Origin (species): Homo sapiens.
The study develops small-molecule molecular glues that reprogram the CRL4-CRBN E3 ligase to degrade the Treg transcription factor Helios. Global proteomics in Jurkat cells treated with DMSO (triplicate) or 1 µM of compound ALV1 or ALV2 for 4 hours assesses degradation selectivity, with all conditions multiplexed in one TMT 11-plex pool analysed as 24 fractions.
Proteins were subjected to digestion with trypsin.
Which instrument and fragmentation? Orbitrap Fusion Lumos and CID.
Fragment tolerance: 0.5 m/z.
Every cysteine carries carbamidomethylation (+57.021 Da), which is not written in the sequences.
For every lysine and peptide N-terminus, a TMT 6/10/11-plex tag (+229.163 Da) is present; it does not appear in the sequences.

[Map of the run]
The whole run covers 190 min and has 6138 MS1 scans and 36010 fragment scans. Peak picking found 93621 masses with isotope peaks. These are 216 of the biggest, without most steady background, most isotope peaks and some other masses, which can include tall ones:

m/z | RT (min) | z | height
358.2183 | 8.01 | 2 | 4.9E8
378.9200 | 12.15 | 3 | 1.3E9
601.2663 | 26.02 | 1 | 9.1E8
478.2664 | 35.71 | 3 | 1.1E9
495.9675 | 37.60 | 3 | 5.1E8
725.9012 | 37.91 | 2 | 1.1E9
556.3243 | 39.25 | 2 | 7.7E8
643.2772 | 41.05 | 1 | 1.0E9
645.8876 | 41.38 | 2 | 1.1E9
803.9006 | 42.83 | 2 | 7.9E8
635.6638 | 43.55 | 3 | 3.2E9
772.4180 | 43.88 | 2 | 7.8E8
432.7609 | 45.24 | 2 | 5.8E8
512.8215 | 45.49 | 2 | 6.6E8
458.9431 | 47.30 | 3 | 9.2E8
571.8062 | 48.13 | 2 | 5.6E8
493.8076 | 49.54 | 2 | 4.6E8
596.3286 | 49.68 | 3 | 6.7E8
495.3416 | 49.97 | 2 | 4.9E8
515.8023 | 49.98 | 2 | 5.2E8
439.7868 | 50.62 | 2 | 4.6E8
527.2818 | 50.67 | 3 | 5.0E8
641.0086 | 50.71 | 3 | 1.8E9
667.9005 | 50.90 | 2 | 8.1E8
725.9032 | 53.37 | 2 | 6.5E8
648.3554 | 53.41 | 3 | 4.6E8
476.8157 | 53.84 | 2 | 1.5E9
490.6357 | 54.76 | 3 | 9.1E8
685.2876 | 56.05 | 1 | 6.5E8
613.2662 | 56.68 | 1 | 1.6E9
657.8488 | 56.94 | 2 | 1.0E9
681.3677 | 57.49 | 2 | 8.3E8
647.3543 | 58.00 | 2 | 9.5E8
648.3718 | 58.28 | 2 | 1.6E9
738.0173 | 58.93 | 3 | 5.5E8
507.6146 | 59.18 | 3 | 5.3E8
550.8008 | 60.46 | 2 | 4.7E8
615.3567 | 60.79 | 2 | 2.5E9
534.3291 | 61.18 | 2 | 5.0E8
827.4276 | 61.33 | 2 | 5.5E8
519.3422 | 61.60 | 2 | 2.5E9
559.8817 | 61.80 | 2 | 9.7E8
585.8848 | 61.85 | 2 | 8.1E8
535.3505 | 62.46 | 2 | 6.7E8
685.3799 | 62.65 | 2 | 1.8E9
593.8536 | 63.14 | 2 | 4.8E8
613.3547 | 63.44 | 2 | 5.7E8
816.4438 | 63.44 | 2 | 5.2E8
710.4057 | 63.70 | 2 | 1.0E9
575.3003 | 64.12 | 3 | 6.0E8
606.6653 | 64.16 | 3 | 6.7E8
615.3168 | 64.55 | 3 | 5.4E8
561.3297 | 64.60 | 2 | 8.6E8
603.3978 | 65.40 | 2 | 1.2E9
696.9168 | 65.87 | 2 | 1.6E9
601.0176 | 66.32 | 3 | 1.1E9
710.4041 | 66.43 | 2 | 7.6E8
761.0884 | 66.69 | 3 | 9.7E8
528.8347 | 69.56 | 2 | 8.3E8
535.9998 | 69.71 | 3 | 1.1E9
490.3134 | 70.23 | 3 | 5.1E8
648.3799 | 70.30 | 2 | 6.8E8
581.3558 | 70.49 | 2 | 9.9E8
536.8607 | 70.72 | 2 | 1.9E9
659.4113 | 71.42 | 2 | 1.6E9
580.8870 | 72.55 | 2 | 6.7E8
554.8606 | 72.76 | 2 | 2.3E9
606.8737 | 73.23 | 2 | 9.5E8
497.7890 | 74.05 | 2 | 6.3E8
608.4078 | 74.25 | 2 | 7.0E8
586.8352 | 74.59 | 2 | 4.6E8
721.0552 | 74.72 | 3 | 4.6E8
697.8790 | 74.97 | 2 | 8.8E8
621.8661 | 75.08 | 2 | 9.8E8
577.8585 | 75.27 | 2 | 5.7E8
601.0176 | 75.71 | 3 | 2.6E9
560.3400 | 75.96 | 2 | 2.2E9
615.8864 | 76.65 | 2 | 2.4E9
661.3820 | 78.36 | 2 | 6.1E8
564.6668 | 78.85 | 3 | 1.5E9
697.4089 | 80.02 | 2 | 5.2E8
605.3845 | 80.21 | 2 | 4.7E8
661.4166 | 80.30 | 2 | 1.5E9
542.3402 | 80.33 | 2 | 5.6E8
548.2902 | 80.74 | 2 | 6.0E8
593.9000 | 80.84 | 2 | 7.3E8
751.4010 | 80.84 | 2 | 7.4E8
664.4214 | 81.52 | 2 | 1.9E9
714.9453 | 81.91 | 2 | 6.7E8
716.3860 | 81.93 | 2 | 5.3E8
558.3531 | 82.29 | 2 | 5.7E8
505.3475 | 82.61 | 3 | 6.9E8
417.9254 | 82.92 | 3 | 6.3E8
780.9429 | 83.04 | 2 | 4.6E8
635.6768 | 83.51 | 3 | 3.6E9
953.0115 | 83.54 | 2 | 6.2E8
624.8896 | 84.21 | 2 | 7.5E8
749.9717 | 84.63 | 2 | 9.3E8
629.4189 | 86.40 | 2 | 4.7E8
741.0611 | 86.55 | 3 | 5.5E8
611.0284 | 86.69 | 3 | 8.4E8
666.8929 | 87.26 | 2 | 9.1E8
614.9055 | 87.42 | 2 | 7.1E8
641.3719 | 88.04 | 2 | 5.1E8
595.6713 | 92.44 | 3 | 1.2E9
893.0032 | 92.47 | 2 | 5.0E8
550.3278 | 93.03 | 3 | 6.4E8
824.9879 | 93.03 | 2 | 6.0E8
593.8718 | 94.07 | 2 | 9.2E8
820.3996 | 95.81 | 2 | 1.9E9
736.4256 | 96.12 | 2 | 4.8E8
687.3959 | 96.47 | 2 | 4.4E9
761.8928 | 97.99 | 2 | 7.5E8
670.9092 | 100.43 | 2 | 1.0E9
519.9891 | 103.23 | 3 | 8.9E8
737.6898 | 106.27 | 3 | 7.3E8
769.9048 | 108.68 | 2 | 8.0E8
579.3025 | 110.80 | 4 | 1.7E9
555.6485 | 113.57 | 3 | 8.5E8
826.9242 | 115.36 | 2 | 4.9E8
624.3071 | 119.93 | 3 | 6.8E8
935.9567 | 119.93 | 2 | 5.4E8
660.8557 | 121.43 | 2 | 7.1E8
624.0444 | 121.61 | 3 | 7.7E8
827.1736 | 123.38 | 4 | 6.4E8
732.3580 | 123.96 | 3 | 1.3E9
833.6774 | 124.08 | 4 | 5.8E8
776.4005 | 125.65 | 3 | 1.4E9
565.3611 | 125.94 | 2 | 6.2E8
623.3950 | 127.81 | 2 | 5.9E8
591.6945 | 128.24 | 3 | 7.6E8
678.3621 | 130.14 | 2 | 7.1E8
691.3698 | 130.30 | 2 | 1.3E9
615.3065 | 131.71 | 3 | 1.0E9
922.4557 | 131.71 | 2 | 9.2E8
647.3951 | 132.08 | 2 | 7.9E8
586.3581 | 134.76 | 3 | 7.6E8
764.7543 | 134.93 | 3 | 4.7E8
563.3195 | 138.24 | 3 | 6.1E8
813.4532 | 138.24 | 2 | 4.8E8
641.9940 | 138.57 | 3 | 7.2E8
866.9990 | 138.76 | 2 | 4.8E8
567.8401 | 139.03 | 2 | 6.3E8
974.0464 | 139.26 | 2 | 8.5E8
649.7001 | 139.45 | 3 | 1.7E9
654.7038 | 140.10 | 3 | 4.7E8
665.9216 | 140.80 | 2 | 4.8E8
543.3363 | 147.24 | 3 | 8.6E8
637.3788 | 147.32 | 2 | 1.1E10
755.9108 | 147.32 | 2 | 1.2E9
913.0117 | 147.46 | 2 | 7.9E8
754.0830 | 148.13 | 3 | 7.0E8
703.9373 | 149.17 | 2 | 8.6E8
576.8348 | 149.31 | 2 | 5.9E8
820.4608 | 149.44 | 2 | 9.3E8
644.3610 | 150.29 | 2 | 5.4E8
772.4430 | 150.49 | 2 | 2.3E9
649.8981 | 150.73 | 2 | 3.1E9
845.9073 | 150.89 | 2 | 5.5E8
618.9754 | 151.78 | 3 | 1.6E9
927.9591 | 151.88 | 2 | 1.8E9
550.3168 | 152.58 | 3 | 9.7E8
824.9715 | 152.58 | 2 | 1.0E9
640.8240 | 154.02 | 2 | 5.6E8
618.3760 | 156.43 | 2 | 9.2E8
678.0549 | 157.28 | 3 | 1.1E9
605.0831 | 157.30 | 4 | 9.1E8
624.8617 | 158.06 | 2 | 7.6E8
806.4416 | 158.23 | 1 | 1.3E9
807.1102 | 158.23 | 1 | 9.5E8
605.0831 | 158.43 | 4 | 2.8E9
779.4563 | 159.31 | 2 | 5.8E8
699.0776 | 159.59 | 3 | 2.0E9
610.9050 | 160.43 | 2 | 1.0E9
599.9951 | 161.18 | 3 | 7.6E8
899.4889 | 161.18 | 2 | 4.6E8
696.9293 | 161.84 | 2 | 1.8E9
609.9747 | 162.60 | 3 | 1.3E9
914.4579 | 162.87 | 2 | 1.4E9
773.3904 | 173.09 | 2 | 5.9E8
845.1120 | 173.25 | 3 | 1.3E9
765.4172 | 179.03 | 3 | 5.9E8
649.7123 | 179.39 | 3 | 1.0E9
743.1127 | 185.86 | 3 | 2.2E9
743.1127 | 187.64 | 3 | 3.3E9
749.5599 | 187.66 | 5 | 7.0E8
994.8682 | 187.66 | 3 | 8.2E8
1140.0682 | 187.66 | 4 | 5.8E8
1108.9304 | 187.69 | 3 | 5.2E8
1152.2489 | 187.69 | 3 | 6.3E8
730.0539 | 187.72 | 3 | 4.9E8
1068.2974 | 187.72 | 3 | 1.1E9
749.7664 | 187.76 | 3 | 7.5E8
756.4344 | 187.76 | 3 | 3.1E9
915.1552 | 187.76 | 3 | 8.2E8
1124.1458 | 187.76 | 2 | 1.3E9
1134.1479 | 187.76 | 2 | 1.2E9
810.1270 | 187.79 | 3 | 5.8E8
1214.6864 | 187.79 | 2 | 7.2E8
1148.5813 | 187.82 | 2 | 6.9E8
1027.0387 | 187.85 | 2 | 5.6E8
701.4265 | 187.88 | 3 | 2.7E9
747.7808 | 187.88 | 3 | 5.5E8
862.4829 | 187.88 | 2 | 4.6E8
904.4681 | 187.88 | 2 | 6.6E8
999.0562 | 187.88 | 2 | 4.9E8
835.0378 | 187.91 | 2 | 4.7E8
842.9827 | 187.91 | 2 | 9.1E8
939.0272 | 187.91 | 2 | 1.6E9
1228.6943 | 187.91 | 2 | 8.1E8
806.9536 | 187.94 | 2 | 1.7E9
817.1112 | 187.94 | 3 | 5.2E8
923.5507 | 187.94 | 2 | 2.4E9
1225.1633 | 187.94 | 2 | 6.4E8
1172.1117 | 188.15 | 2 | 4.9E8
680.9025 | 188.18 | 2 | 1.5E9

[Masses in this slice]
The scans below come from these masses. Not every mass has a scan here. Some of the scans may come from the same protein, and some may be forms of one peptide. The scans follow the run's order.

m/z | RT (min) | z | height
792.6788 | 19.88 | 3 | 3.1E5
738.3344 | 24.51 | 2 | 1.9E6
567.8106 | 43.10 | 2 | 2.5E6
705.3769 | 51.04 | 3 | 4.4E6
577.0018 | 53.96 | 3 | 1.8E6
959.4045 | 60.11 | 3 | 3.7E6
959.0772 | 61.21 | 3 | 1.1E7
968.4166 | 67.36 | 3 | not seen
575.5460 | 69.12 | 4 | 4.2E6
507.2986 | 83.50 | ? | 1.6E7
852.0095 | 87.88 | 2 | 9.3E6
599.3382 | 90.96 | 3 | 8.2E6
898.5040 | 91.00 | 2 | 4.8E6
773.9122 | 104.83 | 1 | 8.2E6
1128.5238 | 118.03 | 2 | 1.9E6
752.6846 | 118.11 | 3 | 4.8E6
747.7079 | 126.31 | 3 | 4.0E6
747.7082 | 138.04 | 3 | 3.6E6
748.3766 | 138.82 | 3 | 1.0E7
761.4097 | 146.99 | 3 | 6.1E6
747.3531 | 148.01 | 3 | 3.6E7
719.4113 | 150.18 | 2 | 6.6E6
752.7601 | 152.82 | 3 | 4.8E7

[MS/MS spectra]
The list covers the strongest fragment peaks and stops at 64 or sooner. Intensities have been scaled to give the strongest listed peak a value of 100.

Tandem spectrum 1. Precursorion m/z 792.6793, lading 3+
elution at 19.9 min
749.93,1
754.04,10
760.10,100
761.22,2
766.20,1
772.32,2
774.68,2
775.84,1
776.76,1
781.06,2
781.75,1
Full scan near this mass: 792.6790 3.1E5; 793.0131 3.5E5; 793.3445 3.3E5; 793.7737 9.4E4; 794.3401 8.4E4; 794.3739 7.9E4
Annotation: {"760.10": "parent-H3PO4 3+"}
Best candidate: SSGS[Phospho]PYGGGYGSGGGSGGYGSRR
Confidence in the match: less likely, 25%
Next best: SSGSPYGGGYGSGGGSGGYGS[Phospho]RR - less likely, 5%; SSGSPYGGGYGSGGGS[Phospho]GGYGSRR - less likely, 5%; SS[Phospho]GSPYGGGYGSGGGSGGYGSRR - less likely, 5%; other - about even, 60%
Same sequence; the site is what is uncertain.

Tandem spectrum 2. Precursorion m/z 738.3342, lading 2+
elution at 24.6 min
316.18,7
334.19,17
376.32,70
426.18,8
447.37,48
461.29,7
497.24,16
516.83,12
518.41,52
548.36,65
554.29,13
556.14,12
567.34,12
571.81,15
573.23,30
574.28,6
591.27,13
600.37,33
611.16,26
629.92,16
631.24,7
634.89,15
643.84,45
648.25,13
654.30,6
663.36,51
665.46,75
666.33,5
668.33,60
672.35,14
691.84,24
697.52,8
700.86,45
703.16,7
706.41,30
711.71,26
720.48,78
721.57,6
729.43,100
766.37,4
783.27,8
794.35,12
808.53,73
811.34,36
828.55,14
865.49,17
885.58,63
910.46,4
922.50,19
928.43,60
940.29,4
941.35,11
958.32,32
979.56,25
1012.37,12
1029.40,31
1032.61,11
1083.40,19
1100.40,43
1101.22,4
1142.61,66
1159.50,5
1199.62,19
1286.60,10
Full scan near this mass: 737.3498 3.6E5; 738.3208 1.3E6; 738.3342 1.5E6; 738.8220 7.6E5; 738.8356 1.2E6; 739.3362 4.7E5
Annotation: {"334.19": "y5", "497.24": "y6", "554.29": "y7", "611.16": "y8", "668.33": "y9", "928.43": "y11", "1159.50": "y14", "461.29": "b3", "548.36": "b4", "808.53": "b6", "865.49": "b7", "922.50": "b8", "979.56": "b9", "1142.61": "b10", "1199.62": "b11", "1286.60": "b12", "316.18": "y5-H2O", "910.46": "y11-H2O", "376.32": "a2", "729.43": "parent-H2O 2+"}
Best candidate: SSGSPYGGGYGSGGG
Confidence in the match: almost certain, 99%

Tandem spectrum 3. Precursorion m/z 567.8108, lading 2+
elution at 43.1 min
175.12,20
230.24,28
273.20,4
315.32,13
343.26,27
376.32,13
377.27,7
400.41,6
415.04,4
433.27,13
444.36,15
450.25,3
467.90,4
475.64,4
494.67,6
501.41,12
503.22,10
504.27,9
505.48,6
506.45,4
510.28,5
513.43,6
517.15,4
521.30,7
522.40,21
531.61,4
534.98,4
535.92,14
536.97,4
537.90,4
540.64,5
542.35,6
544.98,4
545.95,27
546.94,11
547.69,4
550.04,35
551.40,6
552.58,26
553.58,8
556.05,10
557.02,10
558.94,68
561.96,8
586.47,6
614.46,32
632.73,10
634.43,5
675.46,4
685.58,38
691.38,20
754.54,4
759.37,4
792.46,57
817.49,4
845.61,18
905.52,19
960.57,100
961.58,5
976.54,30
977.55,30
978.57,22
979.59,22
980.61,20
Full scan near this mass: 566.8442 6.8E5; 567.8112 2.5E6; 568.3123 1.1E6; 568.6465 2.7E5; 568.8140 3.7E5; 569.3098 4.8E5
Annotation: {"175.12": "y1", "450.25": "y3", "521.30": "y4", "634.43": "y5", "691.38": "y6", "792.46": "y7", "343.26": "b1", "444.36": "b2", "501.41": "b3", "614.46": "b4", "685.58": "b5", "845.61": "b6", "960.57": "b7", "273.20": "y2-NH3", "433.27": "y3-NH3", "503.22": "y4-H2O", "315.32": "a1", "586.47": "a4", "817.49": "a6", "558.94": "parent-H2O 2+", "961.58": "b7 isotope"}
Best candidate: LTGLACDR
Confidence in the match: almost certain, 99%

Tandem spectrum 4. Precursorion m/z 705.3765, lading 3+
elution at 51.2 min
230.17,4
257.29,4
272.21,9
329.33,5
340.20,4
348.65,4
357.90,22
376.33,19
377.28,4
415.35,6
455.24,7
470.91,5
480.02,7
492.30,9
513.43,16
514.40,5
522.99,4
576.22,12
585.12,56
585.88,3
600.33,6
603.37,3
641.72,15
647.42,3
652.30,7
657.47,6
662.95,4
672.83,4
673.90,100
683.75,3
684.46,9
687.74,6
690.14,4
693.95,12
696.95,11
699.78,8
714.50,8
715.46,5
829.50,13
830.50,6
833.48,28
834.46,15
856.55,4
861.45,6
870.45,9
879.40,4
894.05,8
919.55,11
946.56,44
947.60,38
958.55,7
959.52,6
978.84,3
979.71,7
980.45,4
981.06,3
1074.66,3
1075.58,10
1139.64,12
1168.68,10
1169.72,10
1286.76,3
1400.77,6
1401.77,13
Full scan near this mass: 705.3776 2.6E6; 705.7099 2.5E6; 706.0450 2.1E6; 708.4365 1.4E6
Annotation: {"376.33": "y1", "513.43": "y2", "257.29": "y2 2+", "600.33": "y3", "657.47": "y4", "714.50": "y5", "829.50": "y6", "415.35": "y6 2+", "958.55": "y7", "1168.68": "y9", "585.12": "y9 2+", "641.72": "y10 2+", "329.33": "b1", "647.42": "b5", "833.48": "b7", "946.56": "b8", "1400.77": "b12", "696.95": "y11-H2O 2+", "455.24": "b3-H2O", "357.90": "y5 2+ or y8 3+", "699.78": "parent-H2O 3+", "377.28": "y1 isotope", "514.40": "y2 isotope", "830.50": "y6 isotope", "834.46": "b7 isotope"}
Best candidate: VSGSSGELPLEDGGSHK
Confidence in the match: almost certain, 99%

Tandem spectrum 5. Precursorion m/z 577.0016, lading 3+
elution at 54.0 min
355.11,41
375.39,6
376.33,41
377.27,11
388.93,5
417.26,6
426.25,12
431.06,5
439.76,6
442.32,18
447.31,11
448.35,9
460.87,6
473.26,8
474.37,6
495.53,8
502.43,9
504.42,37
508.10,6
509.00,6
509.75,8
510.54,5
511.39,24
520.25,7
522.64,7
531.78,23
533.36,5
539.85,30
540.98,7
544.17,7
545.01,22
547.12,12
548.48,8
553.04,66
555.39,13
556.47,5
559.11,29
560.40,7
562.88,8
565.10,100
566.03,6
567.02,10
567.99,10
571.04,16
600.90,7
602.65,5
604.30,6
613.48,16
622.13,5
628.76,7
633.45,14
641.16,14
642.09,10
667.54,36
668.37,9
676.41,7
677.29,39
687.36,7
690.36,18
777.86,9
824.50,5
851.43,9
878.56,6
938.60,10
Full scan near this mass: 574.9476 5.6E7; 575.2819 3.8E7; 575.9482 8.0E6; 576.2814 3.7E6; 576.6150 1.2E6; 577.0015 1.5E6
Annotation: {"376.33": "y1", "504.42": "y2", "633.45": "y3", "690.36": "y4", "878.56": "y6", "439.76": "y6 2+", "531.78": "y8 2+", "442.32": "b2", "667.54": "b4", "851.43": "b6", "426.25": "b6 2+", "938.60": "b7", "613.48": "b10 2+", "677.29": "b11 2+", "460.87": "b7-H2O 2+", "539.85": "b9-H2O 2+", "511.39": "b8-H2O 2+ or a3", "571.04": "parent-H2O 3+", "377.27": "y1 isotope", "668.37": "b4 isotope"}
Best candidate: LVPQPSSTGEQK
Confidence in the match: almost certain, 99%

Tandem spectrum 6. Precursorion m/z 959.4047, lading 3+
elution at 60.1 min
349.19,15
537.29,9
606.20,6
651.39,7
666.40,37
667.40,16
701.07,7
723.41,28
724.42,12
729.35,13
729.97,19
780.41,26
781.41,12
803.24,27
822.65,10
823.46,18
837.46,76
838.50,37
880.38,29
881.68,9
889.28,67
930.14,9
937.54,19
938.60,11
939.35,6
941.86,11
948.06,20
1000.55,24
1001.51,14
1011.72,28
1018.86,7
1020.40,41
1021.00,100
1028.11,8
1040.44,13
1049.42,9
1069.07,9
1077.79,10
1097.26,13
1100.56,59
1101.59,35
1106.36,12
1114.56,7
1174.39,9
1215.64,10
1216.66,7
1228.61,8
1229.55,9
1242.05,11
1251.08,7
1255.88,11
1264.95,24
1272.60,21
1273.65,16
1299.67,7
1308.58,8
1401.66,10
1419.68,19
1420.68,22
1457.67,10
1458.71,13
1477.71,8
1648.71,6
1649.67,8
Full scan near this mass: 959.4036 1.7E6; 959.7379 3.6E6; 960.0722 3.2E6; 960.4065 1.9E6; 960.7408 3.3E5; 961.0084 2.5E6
Annotation: {"349.19": "y3", "666.40": "y6", "723.41": "y7", "780.41": "y8", "837.46": "y9", "1000.55": "y10", "1114.56": "y11", "1228.61": "y13", "701.07": "y15 2+", "1457.67": "y16", "729.35": "y16 2+", "803.24": "y17 2+", "889.28": "y19 2+", "537.29": "b3", "651.39": "b5", "823.46": "b7", "937.54": "b9", "1100.56": "b10", "1215.64": "b11", "1272.60": "b12", "1419.68": "b13", "1648.71": "b16", "1020.40": "b20 2+", "1049.42": "b21 2+", "1077.79": "b22 2+", "1106.36": "b23 2+", "1264.95": "b26 2+", "822.65": "y18-H2O 2+", "1401.66": "b13-H2O", "1458.71": "b14-H2O", "930.14": "b19-H2O 2+", "1011.72": "b20-H2O 2+", "667.40": "y6 isotope", "724.42": "y7 isotope", "781.41": "y8 isotope", "838.50": "y9 isotope", "938.60": "b9 isotope", "1001.51": "y10 isotope", "1101.59": "b10 isotope", "1216.66": "b11 isotope", "1273.65": "b12 isotope"}
Best candidate: GSYGGGDGGYN[Deamidated]GFGGDGGNYGGGPGYSSR
Confidence in the match: highly likely, 95%

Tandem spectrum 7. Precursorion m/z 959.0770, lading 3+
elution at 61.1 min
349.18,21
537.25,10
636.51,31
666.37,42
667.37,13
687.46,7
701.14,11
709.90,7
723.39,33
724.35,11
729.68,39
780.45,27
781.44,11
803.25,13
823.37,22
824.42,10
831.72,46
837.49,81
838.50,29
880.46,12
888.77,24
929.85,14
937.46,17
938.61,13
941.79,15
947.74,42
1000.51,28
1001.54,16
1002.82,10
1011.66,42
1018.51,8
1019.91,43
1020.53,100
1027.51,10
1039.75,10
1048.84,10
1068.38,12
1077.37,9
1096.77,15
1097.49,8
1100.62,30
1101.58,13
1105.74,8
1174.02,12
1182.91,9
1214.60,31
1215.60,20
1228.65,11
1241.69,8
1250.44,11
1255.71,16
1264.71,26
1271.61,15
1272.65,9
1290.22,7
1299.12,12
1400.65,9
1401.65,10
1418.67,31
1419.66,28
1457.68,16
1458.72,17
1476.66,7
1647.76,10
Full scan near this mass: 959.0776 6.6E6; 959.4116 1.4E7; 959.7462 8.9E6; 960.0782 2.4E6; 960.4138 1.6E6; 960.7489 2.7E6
Against scan 6, this peptide measures about 0.98 Da lighter. The peaks in common include that scan's y8, y9, y10, y13, y15 2+, y16, y16 2+ and y17 2+.
Annotation: {"349.18": "y3", "666.37": "y6", "723.39": "y7", "780.45": "y8", "837.49": "y9", "1000.51": "y10", "1228.65": "y13", "1400.65": "y15", "701.14": "y15 2+", "1457.68": "y16", "729.68": "y16 2+", "803.25": "y17 2+", "831.72": "y18 2+", "888.77": "y19 2+", "537.25": "b3", "823.37": "b7", "880.46": "b8", "937.46": "b9", "1100.62": "b10", "1214.60": "b11", "1271.61": "b12", "636.51": "b12 2+", "1418.67": "b13", "709.90": "b13 2+", "1647.76": "b16", "1019.91": "b20 2+", "1048.84": "b21 2+", "1077.37": "b22 2+", "1105.74": "b23 2+", "1182.91": "b25 2+", "1097.49": "y11-NH3", "1401.65": "b13-NH3", "667.37": "y6 isotope", "724.35": "y7 isotope", "781.44": "y8 isotope", "838.50": "y9 isotope", "1001.54": "y10 isotope", "1101.58": "b10 isotope", "1215.60": "b11 isotope", "1272.65": "b12 isotope", "1419.66": "b13 isotope"}
Best candidate: GSYGGGDGGYNGFGGDGGNYGGGPGYSSR
Confidence in the match: almost certain, 99%

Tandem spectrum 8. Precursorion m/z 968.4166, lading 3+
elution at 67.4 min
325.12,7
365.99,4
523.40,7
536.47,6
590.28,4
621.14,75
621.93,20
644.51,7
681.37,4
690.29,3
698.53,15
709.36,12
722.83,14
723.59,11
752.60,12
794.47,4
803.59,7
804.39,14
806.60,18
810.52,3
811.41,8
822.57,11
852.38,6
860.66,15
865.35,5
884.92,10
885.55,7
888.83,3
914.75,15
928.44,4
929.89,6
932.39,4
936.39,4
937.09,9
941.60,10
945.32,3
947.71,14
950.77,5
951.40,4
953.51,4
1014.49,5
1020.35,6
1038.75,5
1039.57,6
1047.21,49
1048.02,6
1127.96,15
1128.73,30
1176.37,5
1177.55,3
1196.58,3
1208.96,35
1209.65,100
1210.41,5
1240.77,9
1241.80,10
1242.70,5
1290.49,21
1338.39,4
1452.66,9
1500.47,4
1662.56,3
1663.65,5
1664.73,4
Annotation: none made
Best candidate: not identified

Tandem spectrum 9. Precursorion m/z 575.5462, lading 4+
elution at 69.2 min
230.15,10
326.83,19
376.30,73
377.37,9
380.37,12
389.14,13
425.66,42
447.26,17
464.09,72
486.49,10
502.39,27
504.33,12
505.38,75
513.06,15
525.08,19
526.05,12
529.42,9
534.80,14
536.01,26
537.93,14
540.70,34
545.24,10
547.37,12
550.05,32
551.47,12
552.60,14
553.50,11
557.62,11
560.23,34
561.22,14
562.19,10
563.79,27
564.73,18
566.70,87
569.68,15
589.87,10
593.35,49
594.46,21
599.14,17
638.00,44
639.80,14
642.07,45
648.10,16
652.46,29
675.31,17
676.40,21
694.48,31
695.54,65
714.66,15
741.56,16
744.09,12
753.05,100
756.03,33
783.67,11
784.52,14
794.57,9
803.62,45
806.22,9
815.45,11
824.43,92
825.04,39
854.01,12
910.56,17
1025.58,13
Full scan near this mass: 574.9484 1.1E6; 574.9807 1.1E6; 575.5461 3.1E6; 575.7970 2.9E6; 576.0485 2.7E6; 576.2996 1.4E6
Annotation: {"376.30": "y1", "505.38": "y2", "652.46": "y3", "326.83": "y3 2+", "537.93": "y6 2+", "638.00": "y8 2+", "425.66": "y8 3+", "695.54": "y9 2+", "464.09": "y9 3+", "753.05": "y10 2+", "803.62": "y11 2+", "854.01": "y12 2+", "593.35": "b3", "694.48": "b4", "910.56": "b6", "1025.58": "b7", "756.03": "b11 2+", "824.43": "b12 2+", "550.05": "b12 3+", "642.07": "b14 3+", "676.40": "b4-H2O", "815.45": "b12-H2O 2+", "377.37": "y1 isotope"}
Best candidate: SFETTDDSLREHFEK
Confidence in the match: almost certain, 99%

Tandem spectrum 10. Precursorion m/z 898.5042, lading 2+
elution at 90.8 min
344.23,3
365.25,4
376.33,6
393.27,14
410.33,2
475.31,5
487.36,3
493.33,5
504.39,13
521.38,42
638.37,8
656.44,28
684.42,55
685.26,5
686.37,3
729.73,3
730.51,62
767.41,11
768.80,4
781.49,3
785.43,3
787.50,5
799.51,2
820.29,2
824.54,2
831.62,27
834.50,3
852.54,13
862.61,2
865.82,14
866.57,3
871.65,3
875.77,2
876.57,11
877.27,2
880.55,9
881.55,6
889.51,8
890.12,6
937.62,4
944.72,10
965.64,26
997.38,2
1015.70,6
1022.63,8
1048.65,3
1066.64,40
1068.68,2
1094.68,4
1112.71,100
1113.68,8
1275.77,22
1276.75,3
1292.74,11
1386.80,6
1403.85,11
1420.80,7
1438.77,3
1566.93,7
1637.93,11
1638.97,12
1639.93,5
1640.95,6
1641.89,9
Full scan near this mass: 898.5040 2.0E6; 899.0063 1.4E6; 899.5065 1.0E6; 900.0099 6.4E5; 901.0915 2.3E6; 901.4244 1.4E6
Annotation: {"376.33": "y1", "504.39": "y2", "730.51": "y4", "831.62": "y5", "944.72": "y6", "1015.70": "y7", "1112.71": "y8", "1275.77": "y9", "638.37": "y9 2+", "1403.85": "y10", "393.27": "b1", "521.38": "b2", "684.42": "b3", "781.49": "b4", "852.54": "b5", "965.64": "b6", "1066.64": "b7", "1292.74": "b9", "1420.80": "b10", "487.36": "y2-NH3", "1094.68": "y8-H2O", "1386.80": "y10-NH3", "834.50": "b5-H2O", "1048.65": "b7-H2O", "365.25": "a1", "493.33": "a2", "656.44": "a3", "824.54": "a5", "937.62": "a6", "685.26": "b3 isotope", "1113.68": "y8 isotope", "1276.75": "y9 isotope"}
Best candidate: YQYPALTPEQK
Confidence in the match: almost certain, 99%

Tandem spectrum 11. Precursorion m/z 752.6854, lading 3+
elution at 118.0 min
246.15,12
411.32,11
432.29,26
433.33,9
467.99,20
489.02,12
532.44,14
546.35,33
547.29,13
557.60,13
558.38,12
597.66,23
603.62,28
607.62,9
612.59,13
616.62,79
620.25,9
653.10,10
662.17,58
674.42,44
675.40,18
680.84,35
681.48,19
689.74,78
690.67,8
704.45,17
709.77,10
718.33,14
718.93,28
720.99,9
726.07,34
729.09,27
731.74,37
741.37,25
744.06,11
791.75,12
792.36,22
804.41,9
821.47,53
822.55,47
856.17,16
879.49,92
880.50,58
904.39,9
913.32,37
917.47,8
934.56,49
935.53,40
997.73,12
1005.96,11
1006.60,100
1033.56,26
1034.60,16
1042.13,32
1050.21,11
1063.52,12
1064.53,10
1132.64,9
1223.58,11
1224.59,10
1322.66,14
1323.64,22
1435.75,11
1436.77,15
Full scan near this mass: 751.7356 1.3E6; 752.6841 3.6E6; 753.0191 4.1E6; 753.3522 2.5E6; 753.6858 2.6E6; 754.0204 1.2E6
Annotation: {"246.15": "y2", "432.29": "y3", "546.35": "y4", "674.42": "y5", "821.47": "y6", "411.32": "y6 2+", "934.56": "y7", "467.99": "y7 2+", "1033.56": "y8", "597.66": "y9 2+", "689.74": "y11 2+", "620.25": "b3", "879.49": "b6", "1063.52": "b8", "532.44": "b8 2+", "1223.58": "b9", "612.59": "b9 2+", "1322.66": "b10", "662.17": "b10 2+", "1435.75": "b11", "718.33": "b11 2+", "856.17": "b13 2+", "913.32": "b14 2+", "1005.96": "b15 2+", "804.41": "y6-NH3", "917.47": "y7-NH3", "653.10": "b10-H2O 2+", "433.33": "y3 isotope", "547.29": "y4 isotope", "675.40": "y5 isotope", "880.50": "b6 isotope", "1034.60": "y8 isotope", "1064.53": "b8 isotope", "1224.59": "b9 isotope"}
Best candidate: FNESGDPSCVIM[Oxidation]QNWAR
Confidence in the match: almost certain, 99%

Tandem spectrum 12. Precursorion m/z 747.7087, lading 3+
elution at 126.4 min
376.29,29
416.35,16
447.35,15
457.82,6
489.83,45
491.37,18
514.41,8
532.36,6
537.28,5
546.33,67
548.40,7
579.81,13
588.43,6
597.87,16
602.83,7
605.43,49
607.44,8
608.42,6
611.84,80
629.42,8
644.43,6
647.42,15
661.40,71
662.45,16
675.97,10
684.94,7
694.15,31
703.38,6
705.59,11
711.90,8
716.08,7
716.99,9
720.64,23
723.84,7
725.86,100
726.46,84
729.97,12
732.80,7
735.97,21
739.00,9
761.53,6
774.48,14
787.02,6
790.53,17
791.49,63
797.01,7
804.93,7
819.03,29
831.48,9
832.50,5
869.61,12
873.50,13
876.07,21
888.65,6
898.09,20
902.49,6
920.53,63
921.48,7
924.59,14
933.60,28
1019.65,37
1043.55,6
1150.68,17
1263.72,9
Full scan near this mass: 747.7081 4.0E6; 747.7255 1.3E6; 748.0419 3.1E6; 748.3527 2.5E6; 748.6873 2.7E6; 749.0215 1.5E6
Annotation: {"376.29": "y1", "491.37": "y2", "605.43": "y3", "791.49": "y4", "920.53": "y5", "1019.65": "y6", "1150.68": "y7", "1263.72": "y8", "831.48": "b5", "416.35": "b5 2+", "489.83": "b6 2+", "546.33": "b7 2+", "611.84": "b8 2+", "661.40": "b9 2+", "725.86": "b10 2+", "819.03": "b11 2+", "876.07": "b12 2+", "933.60": "b13 2+", "588.43": "y3-NH3", "902.49": "y5-H2O", "873.50": "y12-H2O 2+", "537.28": "b7-H2O 2+", "602.83": "b8-H2O 2+", "716.99": "b10-H2O 2+", "924.59": "b13-H2O 2+", "774.48": "y10 2+ or y4-NH3", "832.50": "b5 isotope", "921.48": "y5 isotope"}
Best candidate: TFTDHM[Oxidation]LMVEWNDK
Confidence in the match: almost certain, 99%

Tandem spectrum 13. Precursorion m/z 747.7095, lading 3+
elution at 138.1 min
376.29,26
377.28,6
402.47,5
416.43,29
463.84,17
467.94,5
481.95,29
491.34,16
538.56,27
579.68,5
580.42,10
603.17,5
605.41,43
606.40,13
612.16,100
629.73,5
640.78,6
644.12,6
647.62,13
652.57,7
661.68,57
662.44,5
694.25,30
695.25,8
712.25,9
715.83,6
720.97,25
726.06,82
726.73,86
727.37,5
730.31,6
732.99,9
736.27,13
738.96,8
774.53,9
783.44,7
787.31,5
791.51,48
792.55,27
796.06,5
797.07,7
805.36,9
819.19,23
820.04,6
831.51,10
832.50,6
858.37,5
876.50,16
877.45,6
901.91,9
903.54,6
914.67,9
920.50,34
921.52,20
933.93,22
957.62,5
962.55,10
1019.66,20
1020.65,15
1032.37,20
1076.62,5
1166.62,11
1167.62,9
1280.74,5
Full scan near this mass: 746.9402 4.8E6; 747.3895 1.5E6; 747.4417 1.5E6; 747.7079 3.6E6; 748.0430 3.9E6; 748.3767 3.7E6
The same precursor as scan 12, but 12 min later. A modification may sit on another residue here, which would move the fragments between the two sites. Shared peaks include scan 12's b10 2+, b11 2+, y1, y2, y3, y4, y5 and y6.
Annotation: {"376.29": "y1", "491.34": "y2", "605.41": "y3", "791.51": "y4", "920.50": "y5", "1019.66": "y6", "1166.62": "y7", "774.53": "y10 2+", "831.51": "b5", "416.43": "b5 2+", "962.55": "b6", "481.95": "b6 2+", "538.56": "b7 2+", "612.16": "b8 2+", "661.68": "b9 2+", "726.06": "b10 2+", "819.19": "b11 2+", "903.54": "y5-NH3", "377.28": "y1 isotope", "606.40": "y3 isotope", "792.55": "y4 isotope", "832.50": "b5 isotope", "921.52": "y5 isotope", "1020.65": "y6 isotope", "1167.62": "y7 isotope"}
Best candidate: TFTDHMLM[Oxidation]VEWNDK
Confidence in the match: almost certain, 99%

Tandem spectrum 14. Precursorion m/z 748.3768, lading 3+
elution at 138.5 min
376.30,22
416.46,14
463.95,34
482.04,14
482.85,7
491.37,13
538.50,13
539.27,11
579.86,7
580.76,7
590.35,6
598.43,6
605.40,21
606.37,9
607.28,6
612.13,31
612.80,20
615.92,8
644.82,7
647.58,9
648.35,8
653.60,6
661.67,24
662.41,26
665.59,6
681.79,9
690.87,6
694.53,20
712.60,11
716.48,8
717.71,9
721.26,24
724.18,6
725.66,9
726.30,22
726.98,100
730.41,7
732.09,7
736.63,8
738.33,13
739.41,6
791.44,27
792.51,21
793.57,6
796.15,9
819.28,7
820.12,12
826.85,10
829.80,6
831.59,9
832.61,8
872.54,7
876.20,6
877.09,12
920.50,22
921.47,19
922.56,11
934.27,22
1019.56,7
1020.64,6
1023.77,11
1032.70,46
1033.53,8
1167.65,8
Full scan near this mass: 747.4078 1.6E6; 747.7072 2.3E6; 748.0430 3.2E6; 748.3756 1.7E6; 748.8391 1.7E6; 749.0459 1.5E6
Annotation: {"376.30": "y1", "491.37": "y2", "605.40": "y3", "791.44": "y4", "920.50": "y5", "1019.56": "y6", "694.53": "b4", "416.46": "b5 2+", "482.04": "b6 2+", "538.50": "b7 2+", "612.13": "b8 2+", "661.67": "b9 2+", "606.37": "y3 isotope", "1020.64": "y6 isotope"}
Best candidate: TFTDHMLM[Oxidation]VEWNDK isolated at M+2
Confidence in the match: highly likely, 95%

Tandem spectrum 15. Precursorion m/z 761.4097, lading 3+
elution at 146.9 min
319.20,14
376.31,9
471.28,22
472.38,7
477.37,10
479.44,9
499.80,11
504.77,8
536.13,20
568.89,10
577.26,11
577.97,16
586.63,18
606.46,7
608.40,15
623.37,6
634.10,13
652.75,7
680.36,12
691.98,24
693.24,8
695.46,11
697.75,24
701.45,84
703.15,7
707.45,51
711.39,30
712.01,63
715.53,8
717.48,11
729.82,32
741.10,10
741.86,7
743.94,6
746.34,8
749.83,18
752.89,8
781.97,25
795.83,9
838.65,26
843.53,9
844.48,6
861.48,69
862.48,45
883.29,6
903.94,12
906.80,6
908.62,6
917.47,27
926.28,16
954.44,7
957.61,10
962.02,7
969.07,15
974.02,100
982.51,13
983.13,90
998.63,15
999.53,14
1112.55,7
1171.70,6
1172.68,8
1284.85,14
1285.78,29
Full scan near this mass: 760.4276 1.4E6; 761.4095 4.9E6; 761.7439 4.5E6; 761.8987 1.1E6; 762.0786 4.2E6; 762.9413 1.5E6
Annotation: {"319.20": "y2", "606.46": "y5", "693.24": "y6", "861.48": "y8", "998.63": "y9", "499.80": "y9 2+", "906.80": "y16 2+", "471.28": "b2", "715.53": "b4", "843.53": "b5", "957.61": "b6", "1171.70": "b8", "1284.85": "b9", "795.83": "b12 2+", "926.28": "b15 2+", "982.51": "b16 2+", "701.45": "b17 3+", "746.34": "y7-H2O", "634.10": "b9-H2O 2+", "711.39": "b10 2+ or y13-H2O 2+", "974.02": "b16-H2O 2+ or b16-NH3 2+", "472.38": "b2 isotope", "862.48": "y8 isotope"}
Best candidate: IQPFQNLTLHPASSSLHY
Confidence in the match: almost certain, 99%

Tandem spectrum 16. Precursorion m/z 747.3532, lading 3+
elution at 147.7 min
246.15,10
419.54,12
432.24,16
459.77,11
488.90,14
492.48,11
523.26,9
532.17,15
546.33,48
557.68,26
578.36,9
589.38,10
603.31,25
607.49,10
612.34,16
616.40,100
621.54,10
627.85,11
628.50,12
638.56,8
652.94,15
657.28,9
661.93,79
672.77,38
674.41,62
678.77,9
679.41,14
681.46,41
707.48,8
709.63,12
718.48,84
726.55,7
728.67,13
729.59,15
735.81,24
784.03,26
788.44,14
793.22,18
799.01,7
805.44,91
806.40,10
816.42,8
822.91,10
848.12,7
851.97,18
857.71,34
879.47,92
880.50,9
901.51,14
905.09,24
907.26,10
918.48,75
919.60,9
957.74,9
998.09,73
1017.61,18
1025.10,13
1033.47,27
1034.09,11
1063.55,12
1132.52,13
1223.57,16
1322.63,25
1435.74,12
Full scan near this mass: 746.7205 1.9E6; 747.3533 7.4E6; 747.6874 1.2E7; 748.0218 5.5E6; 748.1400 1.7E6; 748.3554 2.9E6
Compared with scan 11, the neutral mass is about 16.00 Da lighter. The peaks in common include scan 11's b10, b10 2+, b11, b11 2+, y2, y3, y4 and y5. Moved by the same mass, divided by the ion's charge: that scan's b13 2+ to 848.12, b14 2+ to 905.09, b15 2+ to 998.09, y6 to 805.44, y7 to 918.48.
Annotation: {"246.15": "y2", "432.24": "y3", "546.33": "y4", "674.41": "y5", "805.44": "y6", "918.48": "y7", "459.77": "y7 2+", "1017.61": "y8", "589.38": "y9 2+", "681.46": "y11 2+", "707.48": "b4", "879.47": "b6", "488.90": "b7 2+", "1063.55": "b8", "532.17": "b8 2+", "1223.57": "b9", "612.34": "b9 2+", "1322.63": "b10", "661.93": "b10 2+", "1435.74": "b11", "718.48": "b11 2+", "784.03": "b12 2+", "848.12": "b13 2+", "905.09": "b14 2+", "998.09": "b15 2+", "1033.47": "b16 2+", "788.44": "y6-NH3", "901.51": "y7-NH3", "523.26": "b8-H2O 2+", "652.94": "b10-H2O 2+", "679.41": "a4", "603.31": "b3-NH3 or b9-H2O 2+", "806.40": "y6 isotope", "880.50": "b6 isotope", "919.60": "y7 isotope"}
Best candidate: FNESGDPSCVIMQNWAR
Confidence in the match: almost certain, 99%

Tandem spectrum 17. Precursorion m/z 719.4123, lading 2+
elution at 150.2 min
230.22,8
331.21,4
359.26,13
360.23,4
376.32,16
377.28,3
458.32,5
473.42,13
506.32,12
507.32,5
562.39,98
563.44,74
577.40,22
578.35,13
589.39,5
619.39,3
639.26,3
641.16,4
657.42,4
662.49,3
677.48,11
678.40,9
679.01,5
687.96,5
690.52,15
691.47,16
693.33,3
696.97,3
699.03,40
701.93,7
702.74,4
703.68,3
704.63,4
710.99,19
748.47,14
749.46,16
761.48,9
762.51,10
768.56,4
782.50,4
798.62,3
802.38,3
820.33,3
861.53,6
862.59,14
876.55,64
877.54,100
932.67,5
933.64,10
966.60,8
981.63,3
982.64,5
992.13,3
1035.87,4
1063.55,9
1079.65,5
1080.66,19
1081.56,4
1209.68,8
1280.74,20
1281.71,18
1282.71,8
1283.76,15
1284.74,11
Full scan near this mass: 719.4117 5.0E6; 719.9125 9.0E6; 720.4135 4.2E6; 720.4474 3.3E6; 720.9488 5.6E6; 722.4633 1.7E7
Annotation: {"376.32": "y1", "562.39": "y2", "677.48": "y3", "748.47": "y4", "861.53": "y5", "932.67": "y6", "1079.65": "y7", "359.26": "b1", "506.32": "b2", "577.40": "b3", "690.52": "b4", "761.48": "b5", "876.55": "b6", "331.21": "a1", "662.49": "a4", "360.23": "b1 isotope", "377.28": "y1 isotope", "507.32": "b2 isotope"}
Best candidate: EFALADWK
Confidence in the match: almost certain, 99%

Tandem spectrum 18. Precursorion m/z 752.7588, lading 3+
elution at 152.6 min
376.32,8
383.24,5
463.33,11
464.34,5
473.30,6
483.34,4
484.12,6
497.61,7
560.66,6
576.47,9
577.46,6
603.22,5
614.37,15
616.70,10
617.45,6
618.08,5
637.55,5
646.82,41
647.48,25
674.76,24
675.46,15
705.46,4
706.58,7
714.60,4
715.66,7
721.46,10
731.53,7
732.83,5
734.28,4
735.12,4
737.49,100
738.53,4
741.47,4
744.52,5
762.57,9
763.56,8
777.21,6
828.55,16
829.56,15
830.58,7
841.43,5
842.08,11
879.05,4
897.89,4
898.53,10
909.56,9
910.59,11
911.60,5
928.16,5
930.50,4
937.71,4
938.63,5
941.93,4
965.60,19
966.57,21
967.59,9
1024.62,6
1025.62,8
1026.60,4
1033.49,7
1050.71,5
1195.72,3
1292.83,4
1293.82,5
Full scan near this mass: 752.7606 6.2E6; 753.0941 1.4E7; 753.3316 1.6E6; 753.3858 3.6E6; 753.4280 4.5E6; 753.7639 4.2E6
Annotation: {"376.32": "y1", "463.33": "y2", "576.47": "y3", "705.46": "y4", "762.57": "y5", "909.56": "y6", "1024.62": "y7", "646.82": "y10 2+", "828.55": "b6", "965.60": "b7", "483.34": "b7 2+", "616.70": "b10 2+", "674.76": "b11 2+", "744.52": "y5-H2O", "464.34": "y2 isotope"}
Best candidate: VTIVADHPGIDFGELSK
Confidence in the match: almost certain, 99%

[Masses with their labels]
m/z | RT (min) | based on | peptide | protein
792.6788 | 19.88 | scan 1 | SSGS[Phospho]PYGGGYGSGGGSGGYGSRR (only a guess) | HNRNPA3, if the peptide is right
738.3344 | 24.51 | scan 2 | SSGSPYGGGYGSGGG | HNRNPA3
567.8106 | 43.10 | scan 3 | LTGLACDR | PAN2
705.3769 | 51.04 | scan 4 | VSGSSGELPLEDGGSHK | HMGXB4
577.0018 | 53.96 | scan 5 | LVPQPSSTGEQK | CTPS1
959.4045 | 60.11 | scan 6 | GSYGGGDGGYN[Deamidated]GFGGDGGNYGGGPGYSSR | HNRNPA3
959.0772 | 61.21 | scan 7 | GSYGGGDGGYNGFGGDGGNYGGGPGYSSR | HNRNPA3
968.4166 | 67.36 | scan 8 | not assigned | -
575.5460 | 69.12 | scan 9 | SFETTDDSLREHFEK | HNRNPA3
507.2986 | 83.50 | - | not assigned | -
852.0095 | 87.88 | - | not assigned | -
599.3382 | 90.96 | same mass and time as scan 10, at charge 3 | YQYPALTPEQK | ALDOA
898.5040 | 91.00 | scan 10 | YQYPALTPEQK | ALDOA
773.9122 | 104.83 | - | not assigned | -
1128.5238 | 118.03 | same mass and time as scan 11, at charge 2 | FNESGDPSCVIM[Oxidation]QNWAR | SART3
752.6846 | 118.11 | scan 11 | FNESGDPSCVIM[Oxidation]QNWAR | SART3
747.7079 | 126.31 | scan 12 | TFTDHM[Oxidation]LMVEWNDK | BCAT2
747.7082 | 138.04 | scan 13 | TFTDHMLM[Oxidation]VEWNDK | BCAT2
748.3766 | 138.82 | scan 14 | TFTDHMLM[Oxidation]VEWNDK isolated at M+2 | BCAT2
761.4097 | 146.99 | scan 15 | IQPFQNLTLHPASSSLHY | BCAT2
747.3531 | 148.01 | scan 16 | FNESGDPSCVIMQNWAR | SART3
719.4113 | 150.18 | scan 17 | EFALADWK | PAN2
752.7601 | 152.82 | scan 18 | VTIVADHPGIDFGELSK | HMGXB4

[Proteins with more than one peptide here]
- Scans 2, 6, 7 and 9: 3 peptides of Heterogeneous nuclear ribonucleoprotein A3 (HNRNPA3, P51991). These scans cover residues 43-57, 258-286 and 355-369 of its 378 residues. Scan 1 may belong here too.
- Scans 3 and 17: 2 peptides of PAN2-PAN3 deadenylation complex catalytic subunit PAN2 (PAN2, Q504Q3). These scans cover residues 258-265 and 780-787 of its 1202 residues.
- Scans 4 and 18: 2 peptides of HMG domain-containing protein 4 (HMGXB4, Q9UGU5). These scans cover residues 152-168 and 423-439 of its 601 residues.
- Scans 12, 13, 14 and 15: 2 peptides of Branched-chain-amino-acid aminotransferase, mitochondrial (BCAT2, O15382). These scans cover residues 60-73 and 80-97 of its 392 residues.